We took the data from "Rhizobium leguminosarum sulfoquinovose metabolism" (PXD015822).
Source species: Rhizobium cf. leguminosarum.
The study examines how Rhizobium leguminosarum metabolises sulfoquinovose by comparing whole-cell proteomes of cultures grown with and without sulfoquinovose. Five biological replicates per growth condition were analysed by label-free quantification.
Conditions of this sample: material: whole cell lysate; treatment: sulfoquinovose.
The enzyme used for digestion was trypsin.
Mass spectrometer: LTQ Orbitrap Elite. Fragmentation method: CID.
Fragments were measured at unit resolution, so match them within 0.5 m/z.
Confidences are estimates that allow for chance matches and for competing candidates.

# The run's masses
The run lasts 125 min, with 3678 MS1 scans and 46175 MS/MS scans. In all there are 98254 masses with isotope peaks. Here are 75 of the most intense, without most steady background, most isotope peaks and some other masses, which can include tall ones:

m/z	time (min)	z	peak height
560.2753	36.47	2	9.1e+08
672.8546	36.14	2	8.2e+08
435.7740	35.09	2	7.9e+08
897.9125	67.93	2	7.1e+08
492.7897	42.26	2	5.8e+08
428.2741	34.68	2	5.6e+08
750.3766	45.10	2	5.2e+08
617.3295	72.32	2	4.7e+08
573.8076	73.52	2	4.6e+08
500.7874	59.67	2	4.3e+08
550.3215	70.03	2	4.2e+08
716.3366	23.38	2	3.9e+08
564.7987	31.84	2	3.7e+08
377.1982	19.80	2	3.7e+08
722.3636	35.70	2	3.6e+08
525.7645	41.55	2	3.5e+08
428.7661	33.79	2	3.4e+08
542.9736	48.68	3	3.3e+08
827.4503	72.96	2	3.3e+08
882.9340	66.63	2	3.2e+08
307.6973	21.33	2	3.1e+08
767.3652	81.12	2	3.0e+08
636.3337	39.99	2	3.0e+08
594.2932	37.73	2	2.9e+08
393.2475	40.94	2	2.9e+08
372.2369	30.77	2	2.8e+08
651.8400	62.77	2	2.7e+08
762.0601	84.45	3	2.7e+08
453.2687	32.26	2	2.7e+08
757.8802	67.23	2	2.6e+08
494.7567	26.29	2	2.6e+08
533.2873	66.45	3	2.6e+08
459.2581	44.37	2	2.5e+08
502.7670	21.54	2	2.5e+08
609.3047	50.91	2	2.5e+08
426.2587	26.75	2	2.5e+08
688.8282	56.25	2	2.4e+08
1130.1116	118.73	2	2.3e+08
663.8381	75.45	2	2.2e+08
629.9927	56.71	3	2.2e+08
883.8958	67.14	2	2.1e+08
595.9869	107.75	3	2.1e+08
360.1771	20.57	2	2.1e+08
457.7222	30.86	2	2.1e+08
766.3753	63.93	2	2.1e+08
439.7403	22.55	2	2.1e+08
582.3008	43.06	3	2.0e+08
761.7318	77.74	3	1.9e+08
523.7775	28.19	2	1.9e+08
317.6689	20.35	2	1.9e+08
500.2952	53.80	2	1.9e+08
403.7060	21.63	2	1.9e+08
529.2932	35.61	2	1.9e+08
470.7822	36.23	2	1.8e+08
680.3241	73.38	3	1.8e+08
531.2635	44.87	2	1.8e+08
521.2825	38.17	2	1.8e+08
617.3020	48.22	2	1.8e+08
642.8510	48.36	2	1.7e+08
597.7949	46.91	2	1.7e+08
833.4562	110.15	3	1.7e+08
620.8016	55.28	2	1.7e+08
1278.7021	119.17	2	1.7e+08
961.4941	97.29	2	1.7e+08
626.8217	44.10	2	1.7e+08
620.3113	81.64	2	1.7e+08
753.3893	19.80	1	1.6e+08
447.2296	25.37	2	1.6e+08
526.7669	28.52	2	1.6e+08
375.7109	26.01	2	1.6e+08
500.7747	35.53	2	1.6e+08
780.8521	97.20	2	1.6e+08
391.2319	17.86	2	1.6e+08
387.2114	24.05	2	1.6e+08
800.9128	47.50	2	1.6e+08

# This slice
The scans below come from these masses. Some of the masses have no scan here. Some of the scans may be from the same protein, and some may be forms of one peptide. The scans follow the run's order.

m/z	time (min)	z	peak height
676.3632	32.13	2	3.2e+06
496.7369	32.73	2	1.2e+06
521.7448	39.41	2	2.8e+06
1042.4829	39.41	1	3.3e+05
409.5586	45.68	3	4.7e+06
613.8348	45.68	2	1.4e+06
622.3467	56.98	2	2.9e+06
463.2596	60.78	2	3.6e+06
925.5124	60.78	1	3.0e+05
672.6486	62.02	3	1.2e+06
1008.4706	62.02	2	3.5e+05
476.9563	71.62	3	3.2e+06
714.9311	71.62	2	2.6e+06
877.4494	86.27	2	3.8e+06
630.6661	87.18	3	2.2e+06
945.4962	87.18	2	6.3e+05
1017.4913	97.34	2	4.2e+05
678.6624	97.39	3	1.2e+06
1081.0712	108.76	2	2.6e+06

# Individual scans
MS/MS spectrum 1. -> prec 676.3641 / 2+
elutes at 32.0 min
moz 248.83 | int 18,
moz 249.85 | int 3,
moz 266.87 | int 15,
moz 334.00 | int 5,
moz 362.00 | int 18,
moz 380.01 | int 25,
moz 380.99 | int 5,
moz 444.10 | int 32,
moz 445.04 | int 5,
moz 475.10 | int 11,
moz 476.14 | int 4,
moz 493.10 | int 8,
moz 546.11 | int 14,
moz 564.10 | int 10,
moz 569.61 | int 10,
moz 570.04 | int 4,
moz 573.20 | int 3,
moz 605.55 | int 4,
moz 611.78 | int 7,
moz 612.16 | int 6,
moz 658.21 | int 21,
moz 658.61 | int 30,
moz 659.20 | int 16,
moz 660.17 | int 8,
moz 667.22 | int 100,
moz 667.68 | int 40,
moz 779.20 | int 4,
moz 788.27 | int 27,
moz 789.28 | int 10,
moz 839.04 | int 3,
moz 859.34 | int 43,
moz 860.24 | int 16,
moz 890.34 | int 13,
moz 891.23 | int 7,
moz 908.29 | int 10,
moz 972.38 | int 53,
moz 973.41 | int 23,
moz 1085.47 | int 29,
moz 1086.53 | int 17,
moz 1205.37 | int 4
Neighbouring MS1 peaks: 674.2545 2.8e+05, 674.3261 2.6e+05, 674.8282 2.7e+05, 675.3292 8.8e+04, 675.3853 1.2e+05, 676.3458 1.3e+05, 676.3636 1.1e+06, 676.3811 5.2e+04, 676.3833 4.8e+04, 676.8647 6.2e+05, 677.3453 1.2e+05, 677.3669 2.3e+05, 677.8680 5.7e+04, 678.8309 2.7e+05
Fragment annotation: 444.10 y(4); 573.20 y(5); 788.27 y(7); 859.34 y(8); 972.38 y(9); 1085.47 y(10); 611.78 y(11)(2+); 266.87 b(2); 380.01 b(3); 493.10 b(4); 564.10 b(5); 779.20 b(7); 908.29 b(8); 1205.37 b(11); 248.83 b(2)-18; 362.00 b(3)-18; 475.10 b(4)-18; 546.11 b(5)-18; 890.34 b(8)-18; 667.22 parent-18(2+); 380.99 b(3)+i; 445.04 y(4)+i; 789.28 y(7)+i; 860.24 y(8)+i; 973.41 y(9)+i; 1086.53 y(10)+i
Interpretation: EHILANTEPSLK - 0.99
Source protein: ABC transporter substrate-binding protein (HLI17_26095, A0A7Y2R985, Rhizobium laguerreae)

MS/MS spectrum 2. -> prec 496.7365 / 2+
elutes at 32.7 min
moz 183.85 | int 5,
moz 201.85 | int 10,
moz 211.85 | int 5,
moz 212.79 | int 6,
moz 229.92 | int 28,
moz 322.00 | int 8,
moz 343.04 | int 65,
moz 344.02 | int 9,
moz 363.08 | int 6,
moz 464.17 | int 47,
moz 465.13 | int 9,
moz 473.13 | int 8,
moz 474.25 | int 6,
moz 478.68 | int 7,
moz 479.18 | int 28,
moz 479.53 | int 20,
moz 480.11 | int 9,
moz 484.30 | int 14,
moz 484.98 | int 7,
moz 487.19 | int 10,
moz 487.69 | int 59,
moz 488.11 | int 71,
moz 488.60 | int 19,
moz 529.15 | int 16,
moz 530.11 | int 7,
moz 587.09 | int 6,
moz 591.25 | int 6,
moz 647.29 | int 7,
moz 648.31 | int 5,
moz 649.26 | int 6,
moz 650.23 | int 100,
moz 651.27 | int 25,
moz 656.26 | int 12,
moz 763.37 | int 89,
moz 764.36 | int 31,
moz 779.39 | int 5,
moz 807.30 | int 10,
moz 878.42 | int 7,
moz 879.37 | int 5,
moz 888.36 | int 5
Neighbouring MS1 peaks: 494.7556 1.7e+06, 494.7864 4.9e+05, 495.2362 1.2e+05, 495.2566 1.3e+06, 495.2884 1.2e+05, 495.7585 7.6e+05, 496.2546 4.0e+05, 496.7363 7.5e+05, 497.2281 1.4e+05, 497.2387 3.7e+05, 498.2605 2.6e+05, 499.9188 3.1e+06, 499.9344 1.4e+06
Fragment annotation: 363.08 y(3); 464.17 y(4); 650.23 y(5); 763.37 y(6); 878.42 y(7); 229.92 b(2); 343.04 b(3); 529.15 b(4); 211.85 b(2)-18; 487.69 parent-18(2+); 465.13 y(4)+i; 530.11 b(4)+i; 651.27 y(5)+i; 764.36 y(6)+i; 879.37 y(7)+i
Interpretation: NDLWTTDK - 0.99
Source protein: ABC transporter substrate-binding protein (HLI17_26095, A0A7Y2R985, Rhizobium laguerreae)

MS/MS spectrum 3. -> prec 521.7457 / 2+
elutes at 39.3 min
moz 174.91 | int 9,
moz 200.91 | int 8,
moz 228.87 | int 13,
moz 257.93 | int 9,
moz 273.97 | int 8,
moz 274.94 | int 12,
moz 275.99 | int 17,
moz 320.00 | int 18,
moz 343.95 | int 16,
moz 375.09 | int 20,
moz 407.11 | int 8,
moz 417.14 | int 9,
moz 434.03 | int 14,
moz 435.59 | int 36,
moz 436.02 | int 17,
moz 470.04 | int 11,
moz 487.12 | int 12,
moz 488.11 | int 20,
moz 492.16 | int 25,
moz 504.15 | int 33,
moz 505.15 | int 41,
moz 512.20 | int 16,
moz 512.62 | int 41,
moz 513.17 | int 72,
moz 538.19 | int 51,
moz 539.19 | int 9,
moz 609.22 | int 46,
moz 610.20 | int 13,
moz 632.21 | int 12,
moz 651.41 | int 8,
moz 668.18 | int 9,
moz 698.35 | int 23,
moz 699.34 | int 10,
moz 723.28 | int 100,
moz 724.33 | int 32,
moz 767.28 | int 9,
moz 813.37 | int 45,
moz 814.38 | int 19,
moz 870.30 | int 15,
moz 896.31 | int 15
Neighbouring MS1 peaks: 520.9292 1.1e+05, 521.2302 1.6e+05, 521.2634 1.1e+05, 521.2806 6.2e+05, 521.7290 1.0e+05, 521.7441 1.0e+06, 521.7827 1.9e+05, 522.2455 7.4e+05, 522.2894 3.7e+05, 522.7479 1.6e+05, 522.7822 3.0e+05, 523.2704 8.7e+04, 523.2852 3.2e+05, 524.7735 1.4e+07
Fragment annotation: 275.99 y(2); 375.09 y(3); 538.19 y(4); 609.22 y(5); 723.28 y(6); 870.30 y(7); 435.59 y(7)(2+); 320.00 b(3); 434.03 b(4); 505.15 b(5); 668.18 b(6); 767.28 b(7); 896.31 b(8); 487.12 b(5)-18; 488.11 b(5)-17; 512.62 parent-18(2+); 539.19 y(4)+i; 610.20 y(5)+i; 724.33 y(6)+i
Interpretation: DGFNAYVEK - 0.99
Source protein: ABC transporter substrate-binding protein (HLI17_26095, A0A7Y2R985, Rhizobium laguerreae)

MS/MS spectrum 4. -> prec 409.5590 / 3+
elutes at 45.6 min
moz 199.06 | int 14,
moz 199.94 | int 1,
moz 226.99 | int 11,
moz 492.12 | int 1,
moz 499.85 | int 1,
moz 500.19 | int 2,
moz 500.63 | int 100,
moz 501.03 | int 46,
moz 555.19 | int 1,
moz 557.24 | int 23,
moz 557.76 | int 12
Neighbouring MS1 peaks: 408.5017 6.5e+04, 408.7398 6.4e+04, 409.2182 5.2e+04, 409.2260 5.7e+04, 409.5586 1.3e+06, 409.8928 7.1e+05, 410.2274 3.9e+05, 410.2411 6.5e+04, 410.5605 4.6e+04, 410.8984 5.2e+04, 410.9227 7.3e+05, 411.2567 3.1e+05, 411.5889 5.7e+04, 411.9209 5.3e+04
Fragment annotation: 555.19 y(5); 500.63 y(9)(2+); 557.24 y(10)(2+); 226.99 b(2); 199.06 a(2)
Interpretation: ILGQIFGHEGR - 0.90
Source protein: ABC transporter substrate-binding protein (HLI17_26095, A0A7Y2R985, Rhizobium laguerreae)

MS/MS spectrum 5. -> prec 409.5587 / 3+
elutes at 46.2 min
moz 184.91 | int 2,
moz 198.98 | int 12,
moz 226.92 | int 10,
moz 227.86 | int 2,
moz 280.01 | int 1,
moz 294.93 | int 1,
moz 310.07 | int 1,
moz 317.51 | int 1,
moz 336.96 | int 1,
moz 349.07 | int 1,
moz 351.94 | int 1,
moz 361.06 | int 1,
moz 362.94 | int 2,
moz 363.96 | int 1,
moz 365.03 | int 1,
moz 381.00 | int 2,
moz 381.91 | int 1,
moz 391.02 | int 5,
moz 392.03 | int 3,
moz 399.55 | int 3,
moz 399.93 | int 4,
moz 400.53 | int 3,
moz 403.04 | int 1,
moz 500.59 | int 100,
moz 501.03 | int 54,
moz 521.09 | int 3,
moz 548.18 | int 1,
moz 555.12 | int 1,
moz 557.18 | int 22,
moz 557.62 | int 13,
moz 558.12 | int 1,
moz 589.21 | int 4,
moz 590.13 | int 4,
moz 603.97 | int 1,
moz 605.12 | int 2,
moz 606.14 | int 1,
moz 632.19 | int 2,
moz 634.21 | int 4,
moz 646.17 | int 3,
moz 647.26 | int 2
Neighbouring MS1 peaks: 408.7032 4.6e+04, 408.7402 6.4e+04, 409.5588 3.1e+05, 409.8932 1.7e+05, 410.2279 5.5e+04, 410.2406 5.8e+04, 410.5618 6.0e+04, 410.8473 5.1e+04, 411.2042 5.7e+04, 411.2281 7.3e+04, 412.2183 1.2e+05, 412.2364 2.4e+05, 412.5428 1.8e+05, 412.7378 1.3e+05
Same precursor as scan 4. The peaks in common include that scan's b(2), y(9)(2+) and y(10)(2+).
Fragment annotation: 500.59 y(9)(2+); 557.18 y(10)(2+); 226.92 b(2); 198.98 a(2)
Interpretation: ILGQIFGHEGR - 0.85
Source protein: ABC transporter substrate-binding protein (HLI17_26095, A0A7Y2R985, Rhizobium laguerreae)

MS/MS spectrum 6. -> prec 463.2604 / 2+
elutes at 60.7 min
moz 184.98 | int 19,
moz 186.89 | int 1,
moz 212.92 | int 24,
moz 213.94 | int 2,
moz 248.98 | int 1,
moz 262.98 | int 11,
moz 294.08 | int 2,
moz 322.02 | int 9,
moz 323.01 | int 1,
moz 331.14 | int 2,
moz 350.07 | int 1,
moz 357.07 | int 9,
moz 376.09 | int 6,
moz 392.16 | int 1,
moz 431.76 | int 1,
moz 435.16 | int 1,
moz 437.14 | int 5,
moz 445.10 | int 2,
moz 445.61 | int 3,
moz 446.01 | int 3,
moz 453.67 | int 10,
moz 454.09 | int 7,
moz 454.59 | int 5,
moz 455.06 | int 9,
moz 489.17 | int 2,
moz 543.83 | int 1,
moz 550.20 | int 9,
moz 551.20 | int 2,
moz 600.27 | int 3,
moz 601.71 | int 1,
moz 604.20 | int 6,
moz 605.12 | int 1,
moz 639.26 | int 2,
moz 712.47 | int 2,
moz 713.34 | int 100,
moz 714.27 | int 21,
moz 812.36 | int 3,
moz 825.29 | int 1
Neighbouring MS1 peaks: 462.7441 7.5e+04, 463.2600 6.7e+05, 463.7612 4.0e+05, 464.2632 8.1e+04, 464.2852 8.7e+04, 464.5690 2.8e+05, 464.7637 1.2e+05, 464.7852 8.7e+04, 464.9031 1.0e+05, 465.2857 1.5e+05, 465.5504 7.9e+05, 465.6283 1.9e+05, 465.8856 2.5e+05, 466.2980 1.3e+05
Fragment annotation: 322.02 y(2); 437.14 y(3); 550.20 y(4); 713.34 y(5); 357.07 y(5)(2+); 812.36 y(6); 212.92 b(2); 376.09 b(3); 489.17 b(4); 604.20 b(5); 184.98 a(2); 454.09 parent-18(2+); 455.06 parent-17(2+); 551.20 y(4)+i; 605.12 b(5)+i; 714.27 y(5)+i
Interpretation: IVYIDFR - 0.99
Source protein: ABC transporter substrate-binding protein (HLI17_26095, A0A7Y2R985, Rhizobium laguerreae)

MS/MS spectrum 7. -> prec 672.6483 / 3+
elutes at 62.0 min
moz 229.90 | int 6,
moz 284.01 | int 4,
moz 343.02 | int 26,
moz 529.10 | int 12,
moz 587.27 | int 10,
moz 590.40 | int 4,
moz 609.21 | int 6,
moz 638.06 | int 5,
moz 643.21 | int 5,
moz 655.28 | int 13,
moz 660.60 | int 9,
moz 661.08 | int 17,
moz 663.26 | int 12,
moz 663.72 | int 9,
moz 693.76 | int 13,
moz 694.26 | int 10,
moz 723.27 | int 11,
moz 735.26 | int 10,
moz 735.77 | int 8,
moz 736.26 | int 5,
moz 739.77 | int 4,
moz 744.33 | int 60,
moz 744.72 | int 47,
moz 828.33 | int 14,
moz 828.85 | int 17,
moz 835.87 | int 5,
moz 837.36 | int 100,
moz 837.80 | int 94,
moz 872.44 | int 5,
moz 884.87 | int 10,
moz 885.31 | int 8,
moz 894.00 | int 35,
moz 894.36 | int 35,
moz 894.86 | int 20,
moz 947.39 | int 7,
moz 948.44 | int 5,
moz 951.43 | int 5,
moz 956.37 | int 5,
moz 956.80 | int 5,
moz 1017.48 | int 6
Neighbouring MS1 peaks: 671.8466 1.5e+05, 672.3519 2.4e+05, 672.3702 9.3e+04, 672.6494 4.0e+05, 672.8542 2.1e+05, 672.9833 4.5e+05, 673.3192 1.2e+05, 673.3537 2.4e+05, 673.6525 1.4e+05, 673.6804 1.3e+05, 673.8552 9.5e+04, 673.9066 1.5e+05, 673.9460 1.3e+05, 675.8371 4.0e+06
Relative to scan 2, the neutral mass is about 1023.46 Da heavier. Shared peaks include scan 2's b(2), b(3) and b(4).
Fragment annotation: 609.21 y(5); 723.27 y(6); 643.21 y(11)(2+); 693.76 y(12)(2+); 744.33 y(13)(2+); 837.36 y(14)(2+); 894.36 y(15)(2+); 951.43 y(16)(2+); 229.90 b(2); 343.02 b(3); 529.10 b(4); 739.77 b(13)(2+); 735.26 y(13)-18(2+); 884.87 y(15)-18(2+); 956.37 b(8)-18; 828.33 b(7)-18 or y(14)-18(2+)
Interpretation: NDLWTTDKDGFNAYVEK - 0.99
Source protein: ABC transporter substrate-binding protein (HLI17_26095, A0A7Y2R985, Rhizobium laguerreae)

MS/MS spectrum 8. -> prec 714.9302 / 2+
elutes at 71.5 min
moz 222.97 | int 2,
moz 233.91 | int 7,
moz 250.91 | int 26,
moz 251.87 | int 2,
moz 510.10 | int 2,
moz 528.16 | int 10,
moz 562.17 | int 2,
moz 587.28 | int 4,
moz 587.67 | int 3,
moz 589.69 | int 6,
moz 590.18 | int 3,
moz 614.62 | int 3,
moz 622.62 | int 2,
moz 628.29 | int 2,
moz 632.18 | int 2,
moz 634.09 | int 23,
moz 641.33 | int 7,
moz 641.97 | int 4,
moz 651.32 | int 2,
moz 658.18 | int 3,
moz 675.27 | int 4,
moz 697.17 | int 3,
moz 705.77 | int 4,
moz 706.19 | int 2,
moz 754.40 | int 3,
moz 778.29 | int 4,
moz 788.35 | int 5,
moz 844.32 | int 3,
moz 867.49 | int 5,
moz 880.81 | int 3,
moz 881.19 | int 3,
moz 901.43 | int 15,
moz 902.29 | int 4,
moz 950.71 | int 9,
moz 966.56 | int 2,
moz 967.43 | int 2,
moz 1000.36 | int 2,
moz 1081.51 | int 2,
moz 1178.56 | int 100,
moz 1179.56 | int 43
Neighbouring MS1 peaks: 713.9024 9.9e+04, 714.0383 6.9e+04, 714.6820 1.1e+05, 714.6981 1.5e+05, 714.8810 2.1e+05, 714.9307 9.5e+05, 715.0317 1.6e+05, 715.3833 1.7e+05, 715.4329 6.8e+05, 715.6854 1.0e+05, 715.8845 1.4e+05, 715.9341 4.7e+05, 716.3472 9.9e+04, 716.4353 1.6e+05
Fragment annotation: 528.16 y(5); 641.33 y(6); 754.40 y(7); 867.49 y(8); 966.56 y(9); 1081.51 y(10); 1178.56 y(11); 589.69 y(11)(2+); 250.91 b(2); 562.17 b(5); 675.27 b(6); 788.35 b(7); 901.43 b(8); 510.10 y(5)-18; 222.97 a(2); 705.77 parent-18(2+); 902.29 b(8)+i; 1179.56 y(11)+i
Interpretation: LHPDVLLLPIGNK - 0.99
Source protein: ABC transporter substrate-binding protein (HLI17_26095, A0A7Y2R985, Rhizobium laguerreae)

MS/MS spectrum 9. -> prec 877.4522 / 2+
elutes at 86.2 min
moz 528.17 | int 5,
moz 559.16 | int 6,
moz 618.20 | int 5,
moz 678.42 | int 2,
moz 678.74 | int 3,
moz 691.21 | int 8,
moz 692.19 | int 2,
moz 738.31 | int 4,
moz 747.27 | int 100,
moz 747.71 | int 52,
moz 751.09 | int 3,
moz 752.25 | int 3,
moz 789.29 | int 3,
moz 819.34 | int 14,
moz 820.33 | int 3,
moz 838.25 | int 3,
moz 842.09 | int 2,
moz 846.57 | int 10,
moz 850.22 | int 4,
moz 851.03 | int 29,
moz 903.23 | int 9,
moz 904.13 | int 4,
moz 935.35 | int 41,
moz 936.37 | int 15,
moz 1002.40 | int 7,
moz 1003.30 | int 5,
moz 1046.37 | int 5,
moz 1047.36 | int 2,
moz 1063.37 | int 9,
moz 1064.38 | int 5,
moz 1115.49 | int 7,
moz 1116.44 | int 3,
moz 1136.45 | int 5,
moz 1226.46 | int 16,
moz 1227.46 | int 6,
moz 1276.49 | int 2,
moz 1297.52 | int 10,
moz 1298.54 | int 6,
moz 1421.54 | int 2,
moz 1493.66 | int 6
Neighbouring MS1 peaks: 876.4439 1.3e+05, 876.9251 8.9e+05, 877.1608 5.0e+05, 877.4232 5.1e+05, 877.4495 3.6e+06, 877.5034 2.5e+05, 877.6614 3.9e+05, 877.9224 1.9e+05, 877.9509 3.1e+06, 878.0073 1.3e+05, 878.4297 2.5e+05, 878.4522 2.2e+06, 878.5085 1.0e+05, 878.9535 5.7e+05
Fragment annotation: 618.20 y(5); 838.25 y(7); 935.35 y(8); 1063.37 y(9); 1226.46 y(10); 1297.52 y(11); 1493.66 y(13); 747.27 y(13)(2+); 528.17 b(5); 691.21 b(6); 819.34 b(7); 1136.45 b(10); 1421.54 b(12); 1046.37 y(9)-17; 738.31 y(13)-18(2+); 692.19 b(6)+i; 936.37 y(8)+i; 1047.36 y(9)-17+i; 1064.38 y(9)+i; 1227.46 y(10)+i; 1298.54 y(11)+i
Interpretation: FLPVAYQPGYWVDAK - 0.99
Source protein: ABC transporter substrate-binding protein (HLI17_26095, A0A7Y2R985, Rhizobium laguerreae)

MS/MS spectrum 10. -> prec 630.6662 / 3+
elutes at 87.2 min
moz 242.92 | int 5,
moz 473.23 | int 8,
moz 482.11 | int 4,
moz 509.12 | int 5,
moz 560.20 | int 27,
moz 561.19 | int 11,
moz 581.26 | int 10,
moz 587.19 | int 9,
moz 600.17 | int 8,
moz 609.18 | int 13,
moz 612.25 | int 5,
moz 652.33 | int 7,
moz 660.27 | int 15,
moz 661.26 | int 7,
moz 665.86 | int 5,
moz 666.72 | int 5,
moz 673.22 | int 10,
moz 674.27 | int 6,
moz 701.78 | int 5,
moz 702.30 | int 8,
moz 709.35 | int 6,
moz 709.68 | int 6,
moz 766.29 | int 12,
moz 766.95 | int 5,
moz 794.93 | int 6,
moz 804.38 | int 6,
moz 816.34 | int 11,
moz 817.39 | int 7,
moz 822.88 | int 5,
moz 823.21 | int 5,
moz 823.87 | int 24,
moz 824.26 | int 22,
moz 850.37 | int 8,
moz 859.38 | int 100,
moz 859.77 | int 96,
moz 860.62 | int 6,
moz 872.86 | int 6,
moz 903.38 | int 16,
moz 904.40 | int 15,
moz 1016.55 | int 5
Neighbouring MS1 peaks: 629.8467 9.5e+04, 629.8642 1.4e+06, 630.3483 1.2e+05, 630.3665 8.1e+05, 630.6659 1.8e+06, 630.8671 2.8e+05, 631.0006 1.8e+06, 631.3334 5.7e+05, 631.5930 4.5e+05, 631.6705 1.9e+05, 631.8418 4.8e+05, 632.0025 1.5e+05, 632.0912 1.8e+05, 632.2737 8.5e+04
Fragment annotation: 473.23 y(5); 560.20 y(6); 673.22 y(7); 804.38 y(8); 652.33 y(12)(2+); 702.30 y(13)(2+); 766.29 y(14)(2+); 823.87 y(15)(2+); 859.38 y(16)(2+); 587.19 b(6); 609.18 b(11)(2+); 665.86 b(12)(2+); 709.35 b(13)(2+); 822.88 b(16)(2+); 872.86 b(17)(2+); 850.37 y(16)-18(2+); 600.17 b(11)-18(2+); 561.19 y(6)+i
Interpretation: TAADEVKLEEMLSGIGVK - 0.99
Source protein: ABC transporter substrate-binding protein (HLI17_26095, A0A7Y2R985, Rhizobium laguerreae)

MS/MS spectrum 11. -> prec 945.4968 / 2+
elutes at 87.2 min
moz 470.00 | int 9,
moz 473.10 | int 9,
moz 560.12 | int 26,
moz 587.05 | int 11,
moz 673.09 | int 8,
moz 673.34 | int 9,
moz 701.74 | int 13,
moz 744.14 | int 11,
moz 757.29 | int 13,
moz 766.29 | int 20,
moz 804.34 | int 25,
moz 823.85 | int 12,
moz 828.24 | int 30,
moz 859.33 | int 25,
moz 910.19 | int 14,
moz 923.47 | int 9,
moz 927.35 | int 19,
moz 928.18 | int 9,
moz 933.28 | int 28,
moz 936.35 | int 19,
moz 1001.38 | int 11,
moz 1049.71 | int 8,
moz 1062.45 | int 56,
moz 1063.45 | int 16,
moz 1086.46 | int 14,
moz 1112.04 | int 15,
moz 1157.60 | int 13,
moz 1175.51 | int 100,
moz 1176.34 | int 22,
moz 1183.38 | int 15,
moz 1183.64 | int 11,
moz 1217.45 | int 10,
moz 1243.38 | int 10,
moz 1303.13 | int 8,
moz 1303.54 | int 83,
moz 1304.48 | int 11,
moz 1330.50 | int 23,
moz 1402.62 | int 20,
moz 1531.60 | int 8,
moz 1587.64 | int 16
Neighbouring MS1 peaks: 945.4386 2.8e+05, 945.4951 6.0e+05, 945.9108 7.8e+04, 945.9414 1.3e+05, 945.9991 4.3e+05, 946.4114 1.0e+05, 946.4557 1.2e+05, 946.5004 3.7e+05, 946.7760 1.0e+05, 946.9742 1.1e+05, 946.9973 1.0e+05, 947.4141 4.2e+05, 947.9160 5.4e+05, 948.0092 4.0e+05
Same neutral mass as scan 10, in a different charge state and at about the same time. Recurring here: that scan's b(6), y(5), y(6), y(7), y(8), y(14)(2+), y(15)(2+) and y(16)(2+).
Fragment annotation: 473.10 y(5); 560.12 y(6); 673.34 y(7); 804.34 y(8); 933.28 y(9); 1062.45 y(10); 1175.51 y(11); 1303.54 y(12); 1402.62 y(13); 701.74 y(13)(2+); 1531.60 y(14); 766.29 y(14)(2+); 823.85 y(15)(2+); 859.33 y(16)(2+); 587.05 b(6); 828.24 b(8); 1086.46 b(10); 1217.45 b(11); 1330.50 b(12); 1587.64 b(15); 757.29 y(14)-18(2+); 470.00 b(5)-18; 936.35 parent-18(2+); 1063.45 y(10)+i; 1176.34 y(11)+i; 1304.48 y(12)+i
Interpretation: TAADEVKLEEMLSGIGVK - 0.99
Source protein: ABC transporter substrate-binding protein (HLI17_26095, A0A7Y2R985, Rhizobium laguerreae)

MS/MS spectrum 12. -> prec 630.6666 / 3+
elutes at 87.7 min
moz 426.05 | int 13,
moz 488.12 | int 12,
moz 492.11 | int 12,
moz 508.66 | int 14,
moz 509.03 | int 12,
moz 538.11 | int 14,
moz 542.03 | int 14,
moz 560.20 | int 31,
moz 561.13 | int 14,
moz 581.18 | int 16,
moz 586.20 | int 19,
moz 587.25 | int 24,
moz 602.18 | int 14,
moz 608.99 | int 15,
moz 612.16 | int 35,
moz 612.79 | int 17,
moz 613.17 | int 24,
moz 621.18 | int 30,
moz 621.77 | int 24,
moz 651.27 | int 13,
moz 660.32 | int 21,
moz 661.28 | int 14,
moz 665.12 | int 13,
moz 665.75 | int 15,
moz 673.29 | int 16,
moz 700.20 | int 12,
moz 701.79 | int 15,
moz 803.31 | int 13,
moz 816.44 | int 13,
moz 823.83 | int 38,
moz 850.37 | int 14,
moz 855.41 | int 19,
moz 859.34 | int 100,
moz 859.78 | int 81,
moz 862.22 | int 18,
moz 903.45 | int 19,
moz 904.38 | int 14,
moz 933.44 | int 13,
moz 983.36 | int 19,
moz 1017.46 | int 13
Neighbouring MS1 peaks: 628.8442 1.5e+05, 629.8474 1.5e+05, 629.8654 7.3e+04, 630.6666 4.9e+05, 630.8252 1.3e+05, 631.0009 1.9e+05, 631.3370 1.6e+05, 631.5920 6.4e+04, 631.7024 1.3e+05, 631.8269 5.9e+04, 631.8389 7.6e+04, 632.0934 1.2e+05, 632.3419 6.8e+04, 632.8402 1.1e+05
The same neutral mass as scan 11, at another charge and at about the same time. Shared peaks include scan 11's b(6), y(6), y(7), y(9), y(13)(2+), y(15)(2+) and y(16)(2+).
Fragment annotation: 560.20 y(6); 673.29 y(7); 933.44 y(9); 701.79 y(13)(2+); 823.83 y(15)(2+); 859.34 y(16)(2+); 488.12 b(5); 587.25 b(6); 665.75 b(12)(2+); 561.13 y(6)+i
Interpretation: TAADEVKLEEMLSGIGVK - 0.90
Source protein: ABC transporter substrate-binding protein (HLI17_26095, A0A7Y2R985, Rhizobium laguerreae)

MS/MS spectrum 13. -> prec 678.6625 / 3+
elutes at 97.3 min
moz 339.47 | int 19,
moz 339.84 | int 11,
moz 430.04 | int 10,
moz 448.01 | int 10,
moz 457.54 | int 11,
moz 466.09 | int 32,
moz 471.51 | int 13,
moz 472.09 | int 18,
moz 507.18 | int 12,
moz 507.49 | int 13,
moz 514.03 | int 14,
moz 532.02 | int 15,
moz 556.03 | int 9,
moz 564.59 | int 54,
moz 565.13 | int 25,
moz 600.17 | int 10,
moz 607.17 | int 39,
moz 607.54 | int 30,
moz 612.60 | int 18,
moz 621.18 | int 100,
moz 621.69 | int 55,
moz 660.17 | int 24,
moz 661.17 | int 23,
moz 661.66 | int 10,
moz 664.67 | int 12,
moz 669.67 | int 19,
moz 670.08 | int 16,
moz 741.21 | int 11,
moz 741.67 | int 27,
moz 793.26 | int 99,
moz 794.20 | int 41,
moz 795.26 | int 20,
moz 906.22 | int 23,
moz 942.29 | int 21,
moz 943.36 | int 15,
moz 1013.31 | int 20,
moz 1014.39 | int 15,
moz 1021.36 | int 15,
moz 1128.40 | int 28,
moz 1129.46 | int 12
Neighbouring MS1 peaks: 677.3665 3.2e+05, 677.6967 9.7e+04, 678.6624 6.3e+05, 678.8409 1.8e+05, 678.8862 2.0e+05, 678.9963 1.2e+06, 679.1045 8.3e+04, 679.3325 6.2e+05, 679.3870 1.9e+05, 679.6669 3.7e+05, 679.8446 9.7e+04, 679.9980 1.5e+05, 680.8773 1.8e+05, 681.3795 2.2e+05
Fragment annotation: 466.09 y(4); 793.26 y(7); 906.22 y(8); 1021.36 y(9); 942.29 b(7); 472.09 b(7)(2+); 1013.31 b(8); 507.49 b(8)(2+); 1128.40 b(9); 564.59 b(9)(2+); 621.18 b(10)(2+); 660.17 y(6)-18; 669.67 b(11)-18(2+); 794.20 y(7)+i; 943.36 b(7)+i; 1014.39 b(8)+i; 1129.46 b(9)+i
Interpretation: WFHPNLFADLDPDATFK - 0.99
Source protein: ABC transporter substrate-binding protein (HLI17_26095, A0A7Y2R985, Rhizobium laguerreae)

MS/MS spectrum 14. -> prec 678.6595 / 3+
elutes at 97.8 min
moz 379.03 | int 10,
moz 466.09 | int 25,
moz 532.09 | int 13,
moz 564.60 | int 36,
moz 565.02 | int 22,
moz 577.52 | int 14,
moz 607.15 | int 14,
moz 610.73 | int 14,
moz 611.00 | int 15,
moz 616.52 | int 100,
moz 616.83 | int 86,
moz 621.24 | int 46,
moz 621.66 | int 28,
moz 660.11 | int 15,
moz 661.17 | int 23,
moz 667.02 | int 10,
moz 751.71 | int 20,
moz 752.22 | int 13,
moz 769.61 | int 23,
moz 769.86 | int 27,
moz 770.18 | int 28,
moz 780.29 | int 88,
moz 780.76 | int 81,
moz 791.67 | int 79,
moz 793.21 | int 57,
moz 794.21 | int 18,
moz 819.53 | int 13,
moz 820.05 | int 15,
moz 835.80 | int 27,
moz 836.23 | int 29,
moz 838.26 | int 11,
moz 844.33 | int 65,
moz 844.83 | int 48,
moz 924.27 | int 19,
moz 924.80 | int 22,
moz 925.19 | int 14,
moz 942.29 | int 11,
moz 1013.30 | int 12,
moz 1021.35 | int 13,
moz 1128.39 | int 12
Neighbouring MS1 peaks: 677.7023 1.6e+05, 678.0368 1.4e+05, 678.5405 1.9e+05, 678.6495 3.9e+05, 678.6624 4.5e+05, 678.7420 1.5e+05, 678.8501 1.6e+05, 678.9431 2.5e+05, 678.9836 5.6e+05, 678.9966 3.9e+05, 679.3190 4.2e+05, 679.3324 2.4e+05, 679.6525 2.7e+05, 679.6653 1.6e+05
The same precursor as scan 13. Recurring here: that scan's b(7), b(9), b(9)(2+), b(10)(2+), y(4), y(7) and y(9).
Fragment annotation: 466.09 y(4); 793.21 y(7); 1021.35 y(9); 924.80 y(16)(2+); 616.83 y(16)(3+); 942.29 b(7); 1128.39 b(9); 564.60 b(9)(2+); 621.24 b(10)(2+); 794.21 y(7)+i
Interpretation: WFHPNLFADLDPDATFK - 0.90
Source protein: ABC transporter substrate-binding protein (HLI17_26095, A0A7Y2R985, Rhizobium laguerreae)

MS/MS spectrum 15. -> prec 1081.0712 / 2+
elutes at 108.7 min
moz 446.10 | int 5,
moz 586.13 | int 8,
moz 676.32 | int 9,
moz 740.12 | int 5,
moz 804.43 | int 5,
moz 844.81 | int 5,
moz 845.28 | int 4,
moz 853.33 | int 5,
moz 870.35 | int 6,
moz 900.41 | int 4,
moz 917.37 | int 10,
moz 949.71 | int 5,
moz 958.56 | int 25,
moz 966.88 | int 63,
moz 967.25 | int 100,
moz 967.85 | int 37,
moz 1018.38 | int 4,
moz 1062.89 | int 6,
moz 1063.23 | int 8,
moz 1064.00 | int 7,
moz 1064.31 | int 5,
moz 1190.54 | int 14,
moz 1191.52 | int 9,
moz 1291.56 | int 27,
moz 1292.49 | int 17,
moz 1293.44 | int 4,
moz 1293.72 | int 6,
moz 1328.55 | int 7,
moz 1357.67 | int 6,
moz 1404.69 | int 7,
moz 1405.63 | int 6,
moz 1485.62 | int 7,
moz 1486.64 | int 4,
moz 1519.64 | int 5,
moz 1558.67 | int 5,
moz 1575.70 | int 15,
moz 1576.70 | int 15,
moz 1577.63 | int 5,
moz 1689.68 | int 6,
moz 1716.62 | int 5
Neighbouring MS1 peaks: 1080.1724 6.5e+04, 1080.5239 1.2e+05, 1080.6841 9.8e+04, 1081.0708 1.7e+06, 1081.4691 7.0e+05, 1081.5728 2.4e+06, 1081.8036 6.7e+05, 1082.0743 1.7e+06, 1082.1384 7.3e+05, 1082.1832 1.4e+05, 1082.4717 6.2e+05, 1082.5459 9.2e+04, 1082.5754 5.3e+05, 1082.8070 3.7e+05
Fragment annotation: 446.10 y(4); 676.32 y(6); 804.43 y(7); 917.37 y(8); 1018.38 y(9); 1190.54 y(11); 1291.56 y(12); 1404.69 y(13); 1575.70 y(15); 844.81 y(16)(2+); 967.25 y(18)(2+); 586.13 b(5); 870.35 b(8); 1357.67 b(13); 1485.62 b(14); 900.41 y(8)-17; 740.12 b(7)-17; 853.33 b(8)-17; 1191.52 y(11)+i; 1292.49 y(12)+i; 1405.63 y(13)+i; 1486.64 b(14)+i; 1576.70 y(15)+i
Interpretation: DLPFLGNLTDGTLQTETVVK - 0.99
Source protein: ABC transporter substrate-binding protein (HLI17_26095, A0A7Y2R985, Rhizobium laguerreae)

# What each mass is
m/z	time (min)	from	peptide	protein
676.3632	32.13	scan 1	EHILANTEPSLK	ABC transporter substrate-binding protein (A0A7Y2R985)
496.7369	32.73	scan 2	NDLWTTDK	ABC transporter substrate-binding protein (A0A7Y2R985)
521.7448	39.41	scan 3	DGFNAYVEK	ABC transporter substrate-binding protein (A0A7Y2R985)
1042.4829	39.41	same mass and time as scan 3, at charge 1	DGFNAYVEK	ABC transporter substrate-binding protein (A0A7Y2R985)
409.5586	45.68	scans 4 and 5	ILGQIFGHEGR	ABC transporter substrate-binding protein (A0A7Y2R985)
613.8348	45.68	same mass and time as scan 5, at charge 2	ILGQIFGHEGR	ABC transporter substrate-binding protein (A0A7Y2R985)
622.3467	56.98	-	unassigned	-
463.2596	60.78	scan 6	IVYIDFR	ABC transporter substrate-binding protein (A0A7Y2R985)
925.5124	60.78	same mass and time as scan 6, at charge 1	IVYIDFR	ABC transporter substrate-binding protein (A0A7Y2R985)
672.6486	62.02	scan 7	NDLWTTDKDGFNAYVEK	ABC transporter substrate-binding protein (A0A7Y2R985)
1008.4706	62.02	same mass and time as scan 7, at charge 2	NDLWTTDKDGFNAYVEK	ABC transporter substrate-binding protein (A0A7Y2R985)
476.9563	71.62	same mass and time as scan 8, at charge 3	LHPDVLLLPIGNK	ABC transporter substrate-binding protein (A0A7Y2R985)
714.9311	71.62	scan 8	LHPDVLLLPIGNK	ABC transporter substrate-binding protein (A0A7Y2R985)
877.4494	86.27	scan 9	FLPVAYQPGYWVDAK	ABC transporter substrate-binding protein (A0A7Y2R985)
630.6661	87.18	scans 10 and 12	TAADEVKLEEMLSGIGVK	ABC transporter substrate-binding protein (A0A7Y2R985)
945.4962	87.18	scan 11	TAADEVKLEEMLSGIGVK	ABC transporter substrate-binding protein (A0A7Y2R985)
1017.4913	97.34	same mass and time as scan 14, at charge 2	WFHPNLFADLDPDATFK	ABC transporter substrate-binding protein (A0A7Y2R985)
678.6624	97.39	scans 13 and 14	WFHPNLFADLDPDATFK	ABC transporter substrate-binding protein (A0A7Y2R985)
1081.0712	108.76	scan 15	DLPFLGNLTDGTLQTETVVK	ABC transporter substrate-binding protein (A0A7Y2R985)

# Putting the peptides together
- Scans 1, 2, 3, 4, 5, 6, 7, 8, 9, 10, 11, 12, 13, 14 and 15: 11 peptides of ABC transporter substrate-binding protein (HLI17_26095, A0A7Y2R985, Rhizobium laguerreae). These scans cover residues 74-90, 96-176, 339-355 and 361-375 of its 378 residues.